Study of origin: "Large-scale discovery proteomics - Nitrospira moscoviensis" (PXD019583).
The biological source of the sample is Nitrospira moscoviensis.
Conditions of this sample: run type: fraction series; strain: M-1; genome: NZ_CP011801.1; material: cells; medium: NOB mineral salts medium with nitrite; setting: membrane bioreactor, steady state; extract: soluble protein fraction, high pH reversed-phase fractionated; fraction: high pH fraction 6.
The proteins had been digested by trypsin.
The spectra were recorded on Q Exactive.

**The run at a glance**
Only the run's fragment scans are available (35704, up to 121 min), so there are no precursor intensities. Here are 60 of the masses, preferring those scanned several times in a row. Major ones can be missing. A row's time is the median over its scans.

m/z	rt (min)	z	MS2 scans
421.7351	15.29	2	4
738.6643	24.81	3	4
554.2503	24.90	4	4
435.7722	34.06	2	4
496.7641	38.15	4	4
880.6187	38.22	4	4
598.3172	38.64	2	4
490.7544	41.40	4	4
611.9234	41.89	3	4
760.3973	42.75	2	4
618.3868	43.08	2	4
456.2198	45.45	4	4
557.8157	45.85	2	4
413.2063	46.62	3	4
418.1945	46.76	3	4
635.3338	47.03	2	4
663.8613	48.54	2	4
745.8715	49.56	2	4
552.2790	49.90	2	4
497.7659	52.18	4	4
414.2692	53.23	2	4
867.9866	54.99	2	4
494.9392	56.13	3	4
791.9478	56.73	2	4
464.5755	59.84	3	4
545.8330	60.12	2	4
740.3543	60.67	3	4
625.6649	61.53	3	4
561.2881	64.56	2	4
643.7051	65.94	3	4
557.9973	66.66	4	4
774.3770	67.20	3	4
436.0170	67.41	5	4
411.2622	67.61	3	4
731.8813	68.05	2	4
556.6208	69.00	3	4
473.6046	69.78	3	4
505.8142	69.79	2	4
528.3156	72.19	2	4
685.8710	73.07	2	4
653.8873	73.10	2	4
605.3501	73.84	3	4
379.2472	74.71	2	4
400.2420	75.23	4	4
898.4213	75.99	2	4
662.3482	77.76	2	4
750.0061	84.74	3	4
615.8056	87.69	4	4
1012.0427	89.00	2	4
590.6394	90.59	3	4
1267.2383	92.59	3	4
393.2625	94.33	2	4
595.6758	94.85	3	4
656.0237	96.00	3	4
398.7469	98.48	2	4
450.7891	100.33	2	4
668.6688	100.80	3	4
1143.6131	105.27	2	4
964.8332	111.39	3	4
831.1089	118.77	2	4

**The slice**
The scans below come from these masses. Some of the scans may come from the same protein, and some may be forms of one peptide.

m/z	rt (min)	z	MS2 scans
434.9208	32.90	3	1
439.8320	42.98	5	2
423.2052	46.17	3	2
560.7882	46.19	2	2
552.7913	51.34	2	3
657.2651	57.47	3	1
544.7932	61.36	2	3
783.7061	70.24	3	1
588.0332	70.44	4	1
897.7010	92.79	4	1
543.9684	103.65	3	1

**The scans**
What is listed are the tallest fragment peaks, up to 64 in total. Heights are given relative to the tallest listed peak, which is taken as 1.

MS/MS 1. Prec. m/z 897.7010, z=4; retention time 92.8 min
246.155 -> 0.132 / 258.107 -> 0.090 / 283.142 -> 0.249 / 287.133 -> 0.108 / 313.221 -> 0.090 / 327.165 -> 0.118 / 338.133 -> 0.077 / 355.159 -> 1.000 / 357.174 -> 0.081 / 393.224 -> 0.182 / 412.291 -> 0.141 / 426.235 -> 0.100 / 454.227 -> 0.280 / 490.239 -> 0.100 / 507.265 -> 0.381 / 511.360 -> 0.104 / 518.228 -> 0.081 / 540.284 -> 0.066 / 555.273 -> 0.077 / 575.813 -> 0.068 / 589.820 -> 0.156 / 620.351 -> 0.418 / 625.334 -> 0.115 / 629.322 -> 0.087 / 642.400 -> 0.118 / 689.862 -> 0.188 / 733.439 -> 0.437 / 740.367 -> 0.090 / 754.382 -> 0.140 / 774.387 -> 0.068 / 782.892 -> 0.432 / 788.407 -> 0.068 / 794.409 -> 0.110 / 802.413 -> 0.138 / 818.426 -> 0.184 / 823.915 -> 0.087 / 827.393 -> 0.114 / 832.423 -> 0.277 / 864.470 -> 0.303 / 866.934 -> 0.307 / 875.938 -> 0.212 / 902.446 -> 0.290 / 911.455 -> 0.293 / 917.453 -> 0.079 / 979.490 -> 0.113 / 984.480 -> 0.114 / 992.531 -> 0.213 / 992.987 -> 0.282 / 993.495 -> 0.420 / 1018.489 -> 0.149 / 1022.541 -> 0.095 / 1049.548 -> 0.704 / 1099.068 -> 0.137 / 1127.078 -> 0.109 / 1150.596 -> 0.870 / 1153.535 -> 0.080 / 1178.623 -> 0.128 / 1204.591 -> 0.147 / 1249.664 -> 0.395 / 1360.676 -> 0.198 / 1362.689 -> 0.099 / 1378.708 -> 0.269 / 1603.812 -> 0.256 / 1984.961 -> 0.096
Putative peptide: KAIVVMGADHGVAEEGVSAYPQEVTGQMLLNFAR
Estimated probability: 0.99
Protein: Nicotinate-nucleotide--dimethylbenzimidazole phosphoribosyltransferase (cobT, A0A0K2GBR3)
What each peak is:
246.155	y2
258.107	internal QE
287.133	internal TGQ
313.221	b3
355.159	internal PQE
357.174	internal QEV
393.224	y3
412.291	b4
454.227	internal PQEV
490.239	y4-NH3
507.265	y4
511.360	b5
540.284	b11++
555.273	internal PQEVT
575.813	y10++
589.820	b12++
620.351	y5
625.334	b13++
642.400	b6
689.862	b14++
733.439	y6
754.382	b15++
774.387	b16-NH3++
782.892	b16++
802.413	y14++
823.915	b17-NH3++
832.423	b17++
864.470	y7
866.934	b18-H2O++
875.938	b18++
902.446	b19-H2O++
911.455	b19++
984.480	b20-NH3++
992.531	y8
992.987	b20++
993.495	b20++ iso1
1022.541	b10
1049.548	y9
1150.596	y10
1178.623	b12
1249.664	b13
1378.708	b14
1603.812	y14
1984.961	b20

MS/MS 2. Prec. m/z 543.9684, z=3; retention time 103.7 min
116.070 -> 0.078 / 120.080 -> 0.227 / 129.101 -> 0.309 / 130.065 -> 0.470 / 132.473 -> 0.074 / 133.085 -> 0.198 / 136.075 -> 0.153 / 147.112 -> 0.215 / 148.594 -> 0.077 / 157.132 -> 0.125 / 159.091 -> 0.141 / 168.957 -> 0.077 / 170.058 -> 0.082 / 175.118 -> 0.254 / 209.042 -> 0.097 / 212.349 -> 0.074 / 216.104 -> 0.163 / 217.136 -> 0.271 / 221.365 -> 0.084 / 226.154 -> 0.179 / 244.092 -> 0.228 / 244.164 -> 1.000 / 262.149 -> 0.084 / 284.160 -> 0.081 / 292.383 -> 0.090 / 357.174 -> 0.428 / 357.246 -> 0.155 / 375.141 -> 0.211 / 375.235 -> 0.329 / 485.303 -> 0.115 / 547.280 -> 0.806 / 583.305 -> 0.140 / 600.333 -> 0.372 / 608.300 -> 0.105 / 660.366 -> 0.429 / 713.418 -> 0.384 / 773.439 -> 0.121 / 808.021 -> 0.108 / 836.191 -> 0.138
Putative peptide: NNAIKMIMIDQLPK selected as M+1
Estimated probability: 0.85
Alternatives: another sequence or form - 0.15
Protein: 2-oxoglutarate:ferredoxin oxidoreductase, epsilon subunit (forE, A0A0K2G817)
What each peak is:
129.101	y1-H2O
147.112	y1
226.154	y2-H2O
244.164	y2
262.149	b5-H2O++
357.174	internal IDQ
357.246	y3
485.303	y4
583.305	y5-NH3
600.333	y5
713.418	y6

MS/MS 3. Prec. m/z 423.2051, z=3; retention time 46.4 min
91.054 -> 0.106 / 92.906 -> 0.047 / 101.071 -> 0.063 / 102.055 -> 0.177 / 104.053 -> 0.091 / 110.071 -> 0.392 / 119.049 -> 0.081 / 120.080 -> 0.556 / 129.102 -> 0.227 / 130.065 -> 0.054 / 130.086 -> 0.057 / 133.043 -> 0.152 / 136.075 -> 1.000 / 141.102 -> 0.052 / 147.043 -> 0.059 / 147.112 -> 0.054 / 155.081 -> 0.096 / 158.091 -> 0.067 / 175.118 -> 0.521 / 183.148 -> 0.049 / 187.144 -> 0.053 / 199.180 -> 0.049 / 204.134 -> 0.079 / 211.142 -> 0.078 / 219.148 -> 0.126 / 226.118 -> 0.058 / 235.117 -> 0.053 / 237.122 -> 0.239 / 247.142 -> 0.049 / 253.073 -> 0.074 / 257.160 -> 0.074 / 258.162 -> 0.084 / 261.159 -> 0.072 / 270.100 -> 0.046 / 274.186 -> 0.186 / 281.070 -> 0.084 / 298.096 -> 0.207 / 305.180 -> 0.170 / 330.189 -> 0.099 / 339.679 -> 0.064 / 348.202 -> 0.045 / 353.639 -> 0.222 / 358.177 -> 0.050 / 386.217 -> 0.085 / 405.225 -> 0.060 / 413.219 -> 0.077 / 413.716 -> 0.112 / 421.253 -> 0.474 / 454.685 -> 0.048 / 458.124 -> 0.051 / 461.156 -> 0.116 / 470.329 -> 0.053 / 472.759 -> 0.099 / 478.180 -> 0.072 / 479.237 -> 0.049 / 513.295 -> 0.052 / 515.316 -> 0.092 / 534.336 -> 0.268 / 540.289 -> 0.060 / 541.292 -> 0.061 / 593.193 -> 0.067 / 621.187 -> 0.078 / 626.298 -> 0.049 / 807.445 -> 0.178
Putative peptide: YC(+57.02)HC(+57.02)LLFVR
Estimated probability: 0.99
Protein: ferredoxin:thioredoxin reductase (NITMOv2_4069, A0A0K2GHM2)
What each peak is:
110.071	imm. H
120.080	imm. F
133.043	imm. C(cam)
136.075	imm. Y
158.091	y1-NH3
175.118	y1
219.148	internal FV-CO
247.142	internal FV
257.160	y2-NH3
261.159	internal LF
270.100	internal C(+57.02)H-CO
274.186	y2
298.096	internal C(+57.02)H
421.253	y3
458.124	internal C(+57.02)HC(+57.02)
461.156	b3
472.759	y7++
534.336	y4
593.193	a4
621.187	b4
807.445	y6
Probable co-eluting peptide: HPIMFEPLTGK (3+, m/z 423.89): y1 147.112, y2 204.134, b2 235.117, y3 305.180, b3 348.202, b4 479.237, y5 515.316

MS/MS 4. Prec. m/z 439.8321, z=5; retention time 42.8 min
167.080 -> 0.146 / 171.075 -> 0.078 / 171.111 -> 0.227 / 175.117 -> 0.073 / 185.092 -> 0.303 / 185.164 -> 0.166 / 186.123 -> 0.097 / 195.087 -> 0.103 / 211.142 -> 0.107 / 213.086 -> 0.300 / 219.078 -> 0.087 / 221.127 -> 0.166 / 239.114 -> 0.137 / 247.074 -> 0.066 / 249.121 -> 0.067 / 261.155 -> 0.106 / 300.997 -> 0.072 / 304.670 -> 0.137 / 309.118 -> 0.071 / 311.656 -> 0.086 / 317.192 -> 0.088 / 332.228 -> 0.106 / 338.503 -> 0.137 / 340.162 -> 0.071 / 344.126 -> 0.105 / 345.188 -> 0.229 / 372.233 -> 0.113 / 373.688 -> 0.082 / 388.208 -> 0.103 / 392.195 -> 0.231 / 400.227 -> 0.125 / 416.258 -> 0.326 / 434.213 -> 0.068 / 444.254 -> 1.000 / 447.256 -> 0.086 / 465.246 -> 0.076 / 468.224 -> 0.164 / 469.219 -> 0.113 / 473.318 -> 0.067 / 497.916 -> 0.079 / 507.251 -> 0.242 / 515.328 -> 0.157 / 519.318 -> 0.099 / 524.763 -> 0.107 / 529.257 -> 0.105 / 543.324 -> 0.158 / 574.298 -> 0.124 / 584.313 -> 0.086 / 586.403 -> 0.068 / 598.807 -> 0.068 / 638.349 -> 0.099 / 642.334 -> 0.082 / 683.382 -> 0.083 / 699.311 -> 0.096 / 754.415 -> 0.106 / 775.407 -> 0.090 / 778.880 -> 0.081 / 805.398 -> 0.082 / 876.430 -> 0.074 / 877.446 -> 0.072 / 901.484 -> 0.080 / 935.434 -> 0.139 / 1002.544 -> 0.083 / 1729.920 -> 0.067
Putative peptide: no confident match

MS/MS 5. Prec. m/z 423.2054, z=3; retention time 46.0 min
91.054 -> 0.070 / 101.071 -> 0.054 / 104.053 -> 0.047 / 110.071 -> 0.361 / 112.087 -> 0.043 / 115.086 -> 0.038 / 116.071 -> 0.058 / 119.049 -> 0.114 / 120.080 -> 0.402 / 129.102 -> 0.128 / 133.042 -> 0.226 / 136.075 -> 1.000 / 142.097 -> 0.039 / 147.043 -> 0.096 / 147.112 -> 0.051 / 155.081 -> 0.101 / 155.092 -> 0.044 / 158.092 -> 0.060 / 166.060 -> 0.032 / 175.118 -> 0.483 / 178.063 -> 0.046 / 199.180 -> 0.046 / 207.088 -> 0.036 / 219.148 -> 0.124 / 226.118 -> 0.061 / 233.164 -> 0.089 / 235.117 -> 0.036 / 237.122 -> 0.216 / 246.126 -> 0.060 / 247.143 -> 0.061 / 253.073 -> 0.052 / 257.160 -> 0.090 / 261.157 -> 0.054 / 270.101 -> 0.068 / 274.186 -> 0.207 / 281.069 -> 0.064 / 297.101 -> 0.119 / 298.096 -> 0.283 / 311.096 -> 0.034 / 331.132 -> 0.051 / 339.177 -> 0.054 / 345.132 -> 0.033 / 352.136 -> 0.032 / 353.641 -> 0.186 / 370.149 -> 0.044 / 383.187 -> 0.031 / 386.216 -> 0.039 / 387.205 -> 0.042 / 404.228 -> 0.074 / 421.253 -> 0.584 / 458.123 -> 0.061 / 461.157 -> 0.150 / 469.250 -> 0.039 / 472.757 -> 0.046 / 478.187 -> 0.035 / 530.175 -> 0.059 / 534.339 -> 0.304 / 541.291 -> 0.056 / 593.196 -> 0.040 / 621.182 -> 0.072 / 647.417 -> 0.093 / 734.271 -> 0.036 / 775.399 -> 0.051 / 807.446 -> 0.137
Same precursor as scan 3 and at about the same time. The peaks in common include scan 3's b3, b4, y1, y2, y3, y4, y6 and y7++.
Putative peptide: YC(+57.02)HC(+57.02)LLFVR
Estimated probability: 0.99
Protein: ferredoxin:thioredoxin reductase (NITMOv2_4069, A0A0K2GHM2)
What each peak is:
110.071	imm. H
112.087	imm. R-NH3
120.080	imm. F
133.042	imm. C(cam)
136.075	imm. Y
158.092	y1-NH3
175.118	y1
219.148	internal FV-CO
233.164	internal LF-CO
247.143	internal FV
257.160	y2-NH3
261.157	internal LF
270.101	internal C(+57.02)H-CO
274.186	y2
298.096	internal C(+57.02)H
311.096	b4++
387.205	internal C(+57.02)LL
404.228	y6++
421.253	y3
458.123	internal C(+57.02)HC(+57.02)
461.157	b3
472.757	y7++
534.339	y4
621.182	b4
647.417	y5
734.271	b5
807.446	y6

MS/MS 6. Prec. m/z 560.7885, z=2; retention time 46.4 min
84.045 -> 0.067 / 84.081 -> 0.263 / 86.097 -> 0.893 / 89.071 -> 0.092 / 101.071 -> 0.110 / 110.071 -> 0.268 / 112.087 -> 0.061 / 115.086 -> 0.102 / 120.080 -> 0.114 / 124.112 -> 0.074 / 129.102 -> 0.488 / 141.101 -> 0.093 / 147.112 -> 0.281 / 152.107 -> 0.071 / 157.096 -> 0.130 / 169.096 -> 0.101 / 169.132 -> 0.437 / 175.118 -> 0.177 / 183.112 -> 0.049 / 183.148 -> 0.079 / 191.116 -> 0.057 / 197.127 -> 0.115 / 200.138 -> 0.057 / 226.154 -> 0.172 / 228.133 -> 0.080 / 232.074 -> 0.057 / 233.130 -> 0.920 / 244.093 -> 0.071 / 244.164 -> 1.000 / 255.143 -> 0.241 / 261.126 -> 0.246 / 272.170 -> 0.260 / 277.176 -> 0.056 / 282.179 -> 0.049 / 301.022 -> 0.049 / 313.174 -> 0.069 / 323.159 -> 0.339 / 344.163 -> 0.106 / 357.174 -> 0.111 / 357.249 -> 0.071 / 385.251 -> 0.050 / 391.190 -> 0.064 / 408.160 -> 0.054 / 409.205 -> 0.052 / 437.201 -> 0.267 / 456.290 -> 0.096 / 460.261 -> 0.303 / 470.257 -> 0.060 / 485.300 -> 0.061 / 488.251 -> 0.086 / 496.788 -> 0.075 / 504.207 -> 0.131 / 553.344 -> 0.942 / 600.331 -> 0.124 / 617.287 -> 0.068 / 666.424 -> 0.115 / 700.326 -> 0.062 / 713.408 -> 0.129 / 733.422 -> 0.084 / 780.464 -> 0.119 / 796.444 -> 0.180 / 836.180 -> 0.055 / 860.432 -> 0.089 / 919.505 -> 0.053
Putative peptide: M(+15.99)IM(+15.99)IDQLPK
Estimated probability: 0.99
Protein: 2-oxoglutarate:ferredoxin oxidoreductase, epsilon subunit (forE, A0A0K2G817)
What each peak is:
84.045	imm. Q-NH3
84.081	imm. K-NH3
86.097	imm. L/I
101.071	imm. Q
129.102	y1-H2O
147.112	y1
197.127	b2-CH4SO
226.154	y2-H2O
233.130	a2
244.164	y2
261.126	b2
344.163	b3-CH4SO
357.174	internal IDQ
357.249	y3
408.160	b3
470.257	internal IDQL
504.207	internal M(+15.99)IDQ
600.331	y5
700.326	b6-CH4SO
713.408	y6

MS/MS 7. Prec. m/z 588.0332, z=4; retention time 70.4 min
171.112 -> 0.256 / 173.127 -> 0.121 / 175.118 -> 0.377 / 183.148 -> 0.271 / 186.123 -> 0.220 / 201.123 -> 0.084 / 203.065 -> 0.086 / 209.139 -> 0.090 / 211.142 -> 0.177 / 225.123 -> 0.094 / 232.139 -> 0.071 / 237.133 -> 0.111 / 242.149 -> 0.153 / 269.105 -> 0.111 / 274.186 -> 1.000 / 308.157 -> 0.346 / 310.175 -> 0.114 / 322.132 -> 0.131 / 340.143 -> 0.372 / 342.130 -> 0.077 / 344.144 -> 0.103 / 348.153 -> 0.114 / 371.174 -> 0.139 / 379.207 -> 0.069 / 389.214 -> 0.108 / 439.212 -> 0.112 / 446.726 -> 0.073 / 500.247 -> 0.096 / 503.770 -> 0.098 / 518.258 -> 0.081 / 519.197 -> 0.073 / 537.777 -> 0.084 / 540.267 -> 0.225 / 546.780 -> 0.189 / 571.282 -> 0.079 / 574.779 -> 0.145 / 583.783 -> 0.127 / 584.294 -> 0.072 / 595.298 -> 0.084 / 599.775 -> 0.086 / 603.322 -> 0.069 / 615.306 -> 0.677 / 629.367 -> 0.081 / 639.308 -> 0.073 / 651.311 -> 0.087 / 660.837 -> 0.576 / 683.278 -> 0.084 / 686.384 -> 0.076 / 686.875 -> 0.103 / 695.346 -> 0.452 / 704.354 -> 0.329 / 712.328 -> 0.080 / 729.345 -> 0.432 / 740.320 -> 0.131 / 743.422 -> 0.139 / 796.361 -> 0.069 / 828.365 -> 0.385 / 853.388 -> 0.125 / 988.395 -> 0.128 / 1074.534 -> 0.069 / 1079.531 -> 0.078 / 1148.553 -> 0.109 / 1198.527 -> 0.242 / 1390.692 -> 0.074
Putative peptide: GLAMHVDELGKPLC(+57.02)PC(+57.02)NFYK
Estimated probability: 0.90
Protein: ferredoxin:thioredoxin reductase (NITMOv2_4069, A0A0K2GHM2)
What each peak is:
171.112	b2
242.149	b3
310.175	y2
540.267	b15+++
571.282	y4
583.783	p-NH3++++
599.775	y9++
828.365	y6
853.388	b8
988.395	y7
1198.527	y9
Probable co-eluting peptide: IQHERPMLSLDSLVNPEDVR (4+, m/z 587.80): y1 175.118, y2 274.186, b3 379.207, y3 389.214, y5 615.306, y6 729.345

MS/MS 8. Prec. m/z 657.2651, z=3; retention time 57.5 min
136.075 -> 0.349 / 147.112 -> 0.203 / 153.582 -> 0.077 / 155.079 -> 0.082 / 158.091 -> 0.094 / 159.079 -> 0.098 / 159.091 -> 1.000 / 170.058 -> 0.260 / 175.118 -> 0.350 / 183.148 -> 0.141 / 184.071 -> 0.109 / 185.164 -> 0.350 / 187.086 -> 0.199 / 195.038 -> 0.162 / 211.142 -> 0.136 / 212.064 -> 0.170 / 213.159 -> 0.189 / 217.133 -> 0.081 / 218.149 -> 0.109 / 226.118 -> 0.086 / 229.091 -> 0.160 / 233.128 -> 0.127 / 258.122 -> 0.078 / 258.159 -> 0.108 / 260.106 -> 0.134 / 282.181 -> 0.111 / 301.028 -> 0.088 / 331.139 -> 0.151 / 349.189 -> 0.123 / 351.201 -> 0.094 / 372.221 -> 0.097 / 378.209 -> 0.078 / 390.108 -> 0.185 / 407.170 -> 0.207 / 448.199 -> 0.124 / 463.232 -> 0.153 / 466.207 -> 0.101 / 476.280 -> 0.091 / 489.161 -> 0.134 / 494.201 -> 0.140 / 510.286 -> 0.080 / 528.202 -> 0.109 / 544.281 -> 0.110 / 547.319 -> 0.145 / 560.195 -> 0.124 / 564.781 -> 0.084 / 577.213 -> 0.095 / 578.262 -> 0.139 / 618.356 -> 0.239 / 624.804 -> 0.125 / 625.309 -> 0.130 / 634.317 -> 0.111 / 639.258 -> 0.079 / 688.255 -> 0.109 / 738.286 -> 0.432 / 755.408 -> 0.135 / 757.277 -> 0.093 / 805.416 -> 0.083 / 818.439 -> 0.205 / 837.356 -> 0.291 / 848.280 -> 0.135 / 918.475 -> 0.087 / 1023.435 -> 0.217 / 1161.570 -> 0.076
Putative peptide: C(+39.99)KGC(+57.02)AQC(+57.02)VWVC(+57.02)DNMAK
Estimated probability: 0.70
Alternatives: another sequence or form - 0.30
Protein: 2-oxoglutarate:ferredoxin oxidoreductase, epsilon subunit (forE, A0A0K2G817), if the peptide is right
What each peak is:
147.112	y1
159.091	imm. W
218.149	y2
349.189	y3
390.108	internal C(+57.02)DN
463.232	y4
489.161	b4
560.195	b5
578.262	y5
688.255	b6
738.286	y6
837.356	y7
848.280	b7
1023.435	y8

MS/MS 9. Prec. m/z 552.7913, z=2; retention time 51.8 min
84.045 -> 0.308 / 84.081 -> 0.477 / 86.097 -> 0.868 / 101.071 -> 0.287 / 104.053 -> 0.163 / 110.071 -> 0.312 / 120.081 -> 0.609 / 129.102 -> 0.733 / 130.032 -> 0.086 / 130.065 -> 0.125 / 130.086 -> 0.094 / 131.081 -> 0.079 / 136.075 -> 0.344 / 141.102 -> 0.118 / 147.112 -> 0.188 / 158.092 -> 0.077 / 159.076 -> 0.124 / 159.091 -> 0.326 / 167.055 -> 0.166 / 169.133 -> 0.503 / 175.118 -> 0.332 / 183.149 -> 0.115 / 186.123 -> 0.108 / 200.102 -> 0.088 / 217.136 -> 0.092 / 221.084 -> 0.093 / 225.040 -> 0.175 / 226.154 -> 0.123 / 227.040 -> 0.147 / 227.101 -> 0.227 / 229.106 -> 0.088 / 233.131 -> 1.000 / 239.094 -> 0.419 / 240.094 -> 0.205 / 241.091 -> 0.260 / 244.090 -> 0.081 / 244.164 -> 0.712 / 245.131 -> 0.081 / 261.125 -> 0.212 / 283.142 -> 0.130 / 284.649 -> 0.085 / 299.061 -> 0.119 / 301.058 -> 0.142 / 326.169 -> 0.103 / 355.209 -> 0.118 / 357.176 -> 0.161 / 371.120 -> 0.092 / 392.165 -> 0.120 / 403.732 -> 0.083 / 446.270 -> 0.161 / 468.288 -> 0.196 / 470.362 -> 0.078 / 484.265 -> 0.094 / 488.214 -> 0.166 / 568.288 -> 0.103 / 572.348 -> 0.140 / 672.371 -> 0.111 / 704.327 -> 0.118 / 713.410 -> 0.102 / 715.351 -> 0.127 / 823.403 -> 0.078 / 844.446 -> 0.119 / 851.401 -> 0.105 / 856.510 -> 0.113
Compared with scan 6, this peptide measures about 15.99 Da lighter. Recurring here: scan 6's b2, y1, y2 and y6. Shifted by that mass: that scan's b3 to 392.165.
Putative peptide: M(+15.99)IMIDQLPK
Estimated probability: 0.90
Alternatives: MIM(+15.99)IDQLPK - 0.05
The peaks do not settle the modification site.
Protein: 2-oxoglutarate:ferredoxin oxidoreductase, epsilon subunit (forE, A0A0K2G817)
What each peak is, taking the likeliest candidate:
84.045	imm. Q-NH3
84.081	imm. K-NH3
86.097	imm. L/I
101.071	imm. Q
104.053	imm. M
129.102	y1-H2O
130.086	y1-NH3
147.112	y1
226.154	y2-H2O
233.131	a2
244.164	y2
261.125	b2
357.176	internal IDQ
392.165	b3
488.214	internal MIDQ
713.410	y6
844.446	y7

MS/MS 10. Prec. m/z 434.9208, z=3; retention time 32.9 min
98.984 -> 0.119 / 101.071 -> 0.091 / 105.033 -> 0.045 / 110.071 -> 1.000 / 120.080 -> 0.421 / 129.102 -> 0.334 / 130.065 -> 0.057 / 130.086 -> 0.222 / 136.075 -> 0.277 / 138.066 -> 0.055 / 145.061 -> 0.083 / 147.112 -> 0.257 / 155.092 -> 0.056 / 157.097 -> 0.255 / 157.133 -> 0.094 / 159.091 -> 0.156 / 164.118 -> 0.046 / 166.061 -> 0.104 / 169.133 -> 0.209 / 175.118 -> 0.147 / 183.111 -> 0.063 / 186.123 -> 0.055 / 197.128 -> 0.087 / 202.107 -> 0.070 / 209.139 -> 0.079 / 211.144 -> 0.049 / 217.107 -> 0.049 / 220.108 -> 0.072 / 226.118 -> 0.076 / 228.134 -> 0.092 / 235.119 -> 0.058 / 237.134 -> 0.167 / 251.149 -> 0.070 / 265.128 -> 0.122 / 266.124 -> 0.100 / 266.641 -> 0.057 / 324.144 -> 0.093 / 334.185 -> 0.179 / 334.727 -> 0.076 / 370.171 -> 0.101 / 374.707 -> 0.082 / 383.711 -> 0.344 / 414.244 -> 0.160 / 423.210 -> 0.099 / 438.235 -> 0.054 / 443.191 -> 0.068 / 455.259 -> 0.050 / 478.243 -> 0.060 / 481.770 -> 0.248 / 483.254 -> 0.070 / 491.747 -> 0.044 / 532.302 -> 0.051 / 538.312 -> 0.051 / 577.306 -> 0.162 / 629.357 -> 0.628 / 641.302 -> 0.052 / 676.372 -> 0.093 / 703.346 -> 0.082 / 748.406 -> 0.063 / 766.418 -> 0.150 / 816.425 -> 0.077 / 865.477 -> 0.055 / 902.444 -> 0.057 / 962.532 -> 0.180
Putative peptide: VGALPVHPSNALK
Estimated probability: 0.99
Protein: Saccharopine dehydrogenase (NITMOv2_4412, A0A0K2GJI1)
What each peak is:
110.071	imm. H
129.102	a2
130.086	y1-NH3
147.112	y1
157.097	b2
169.133	internal PV-CO
197.128	internal PV
209.139	internal VH-CO
211.144	internal LP
228.134	b3
235.119	internal HP
237.134	internal VH
334.185	internal PVH
370.171	internal PSNA
374.707	y7-H2O++
383.711	y7++
478.243	b10-NH3++
481.770	y9++
483.254	internal PSNAL
532.302	y5
538.312	y10++
629.357	y6
748.406	y7-H2O
766.418	y7
865.477	y8
962.532	y9

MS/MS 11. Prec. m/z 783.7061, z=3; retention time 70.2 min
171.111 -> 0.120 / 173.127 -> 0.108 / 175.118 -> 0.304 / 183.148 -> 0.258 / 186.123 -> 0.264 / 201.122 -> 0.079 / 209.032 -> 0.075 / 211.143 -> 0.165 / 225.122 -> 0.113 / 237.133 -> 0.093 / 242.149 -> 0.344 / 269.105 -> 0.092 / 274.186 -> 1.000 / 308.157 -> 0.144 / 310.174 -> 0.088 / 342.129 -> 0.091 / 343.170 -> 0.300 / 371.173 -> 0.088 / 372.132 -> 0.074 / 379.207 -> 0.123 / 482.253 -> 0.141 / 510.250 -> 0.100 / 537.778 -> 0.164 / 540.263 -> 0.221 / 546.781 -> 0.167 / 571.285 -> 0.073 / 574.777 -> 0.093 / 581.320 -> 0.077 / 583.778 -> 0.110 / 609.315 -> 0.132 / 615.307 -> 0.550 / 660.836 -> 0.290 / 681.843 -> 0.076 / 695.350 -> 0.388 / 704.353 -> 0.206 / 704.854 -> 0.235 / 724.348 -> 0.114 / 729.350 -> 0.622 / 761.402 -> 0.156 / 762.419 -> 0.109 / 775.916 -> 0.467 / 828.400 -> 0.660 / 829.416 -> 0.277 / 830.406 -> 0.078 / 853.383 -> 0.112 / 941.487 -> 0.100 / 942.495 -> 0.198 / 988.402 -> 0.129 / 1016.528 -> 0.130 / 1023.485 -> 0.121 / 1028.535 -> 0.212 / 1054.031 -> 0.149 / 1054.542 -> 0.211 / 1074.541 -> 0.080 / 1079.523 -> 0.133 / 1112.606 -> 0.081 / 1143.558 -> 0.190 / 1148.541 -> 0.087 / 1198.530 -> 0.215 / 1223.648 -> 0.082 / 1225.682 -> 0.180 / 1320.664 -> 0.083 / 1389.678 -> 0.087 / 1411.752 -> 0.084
Same neutral mass as scan 7, at another charge and at about the same time. Shared peaks include scan 7's b2, b3, b8, y2, y4, y7 and y9.
Putative peptide: GLAMHVDELGKPLC(+57.02)PC(+57.02)NFYK
Estimated probability: 0.90
Protein: ferredoxin:thioredoxin reductase (NITMOv2_4069, A0A0K2GHM2)
What each peak is:
171.111	b2
242.149	b3
310.174	y2
482.253	a5
510.250	b5
571.285	y4
581.320	a6
609.315	b6
724.348	b7
853.383	b8
988.402	y7
1023.485	b10
1198.530	y9
Probable co-eluting peptide: IQHERPMLSLDSLVNPEDVR (3+, m/z 783.40): y1 175.118, y2 274.186, b3 379.207, y5 615.307, y6 729.350, b6 761.402, y9 1028.535, y10 1143.558, b11 1320.664

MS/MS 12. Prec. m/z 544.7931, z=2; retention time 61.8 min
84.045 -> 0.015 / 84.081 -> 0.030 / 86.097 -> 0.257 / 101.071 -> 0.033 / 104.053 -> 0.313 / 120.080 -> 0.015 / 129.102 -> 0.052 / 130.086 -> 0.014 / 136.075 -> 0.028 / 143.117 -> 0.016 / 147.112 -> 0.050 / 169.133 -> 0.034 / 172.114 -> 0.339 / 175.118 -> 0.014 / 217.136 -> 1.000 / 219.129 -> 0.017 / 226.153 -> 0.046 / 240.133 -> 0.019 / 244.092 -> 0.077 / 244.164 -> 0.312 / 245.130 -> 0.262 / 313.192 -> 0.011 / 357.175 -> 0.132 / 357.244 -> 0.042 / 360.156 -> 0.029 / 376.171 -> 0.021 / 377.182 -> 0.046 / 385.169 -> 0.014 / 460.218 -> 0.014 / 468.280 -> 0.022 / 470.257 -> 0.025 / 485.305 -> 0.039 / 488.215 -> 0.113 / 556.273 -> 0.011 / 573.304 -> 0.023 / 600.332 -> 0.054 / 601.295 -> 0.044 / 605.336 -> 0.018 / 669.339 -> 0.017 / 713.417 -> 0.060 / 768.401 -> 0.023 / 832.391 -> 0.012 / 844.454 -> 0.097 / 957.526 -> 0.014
Relative to scan 9, this peptide measures about 16.00 Da lighter. Recurring here: scan 9's y1, y2, y6 and y7. Shifted by that mass: scan 9's b2 to 245.130, b3 to 376.171.
Putative peptide: MIMIDQLPK
Estimated probability: 0.99
Protein: 2-oxoglutarate:ferredoxin oxidoreductase, epsilon subunit (forE, A0A0K2G817)
What each peak is:
84.045	imm. Q-NH3
84.081	imm. K-NH3
86.097	imm. L/I
101.071	imm. Q
104.053	imm. M
129.102	y1-H2O
130.086	y1-NH3
147.112	y1
217.136	a2
226.153	y2-H2O
244.092	internal DQ
244.164	y2
245.130	b2
357.175	internal IDQ
357.244	y3
360.156	internal MID
376.171	b3
468.280	y4-NH3
470.257	internal IDQL
485.305	y4
488.215	internal MIDQ
600.332	y5
713.417	y6
844.454	y7

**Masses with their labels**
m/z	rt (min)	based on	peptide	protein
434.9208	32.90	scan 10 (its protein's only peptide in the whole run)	VGALPVHPSNALK	Saccharopine dehydrogenase (A0A0K2GJI1) (rests on one peptide)
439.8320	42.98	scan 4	unknown	-
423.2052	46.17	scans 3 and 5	YC(+57.02)HC(+57.02)LLFVR	ferredoxin:thioredoxin reductase (A0A0K2GHM2)
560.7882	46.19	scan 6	M(+15.99)IM(+15.99)IDQLPK	forE
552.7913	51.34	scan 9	M(+15.99)IMIDQLPK (site uncertain)	forE
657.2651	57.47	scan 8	C(+39.99)KGC(+57.02)AQC(+57.02)VWVC(+57.02)DNMAK (uncertain)	forE, if the peptide is right
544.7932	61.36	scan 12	MIMIDQLPK	forE
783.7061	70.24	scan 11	GLAMHVDELGKPLC(+57.02)PC(+57.02)NFYK	ferredoxin:thioredoxin reductase (A0A0K2GHM2)
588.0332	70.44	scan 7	GLAMHVDELGKPLC(+57.02)PC(+57.02)NFYK	ferredoxin:thioredoxin reductase (A0A0K2GHM2)
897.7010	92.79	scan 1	KAIVVMGADHGVAEEGVSAYPQEVTGQMLLNFAR	cobT
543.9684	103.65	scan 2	NNAIKMIMIDQLPK selected as M+1	forE

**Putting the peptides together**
- Scans 2, 6, 9 and 12: 2 peptides of 2-oxoglutarate:ferredoxin oxidoreductase, epsilon subunit (forE, A0A0K2G817). These scans cover residues 70-83 of its 107 residues. Scan 8 may belong here too.
- Scans 3, 5, 7 and 11: 2 peptides of ferredoxin:thioredoxin reductase (NITMOv2_4069, A0A0K2GHM2). These scans cover residues 40-59 and 82-90 of its 137 residues.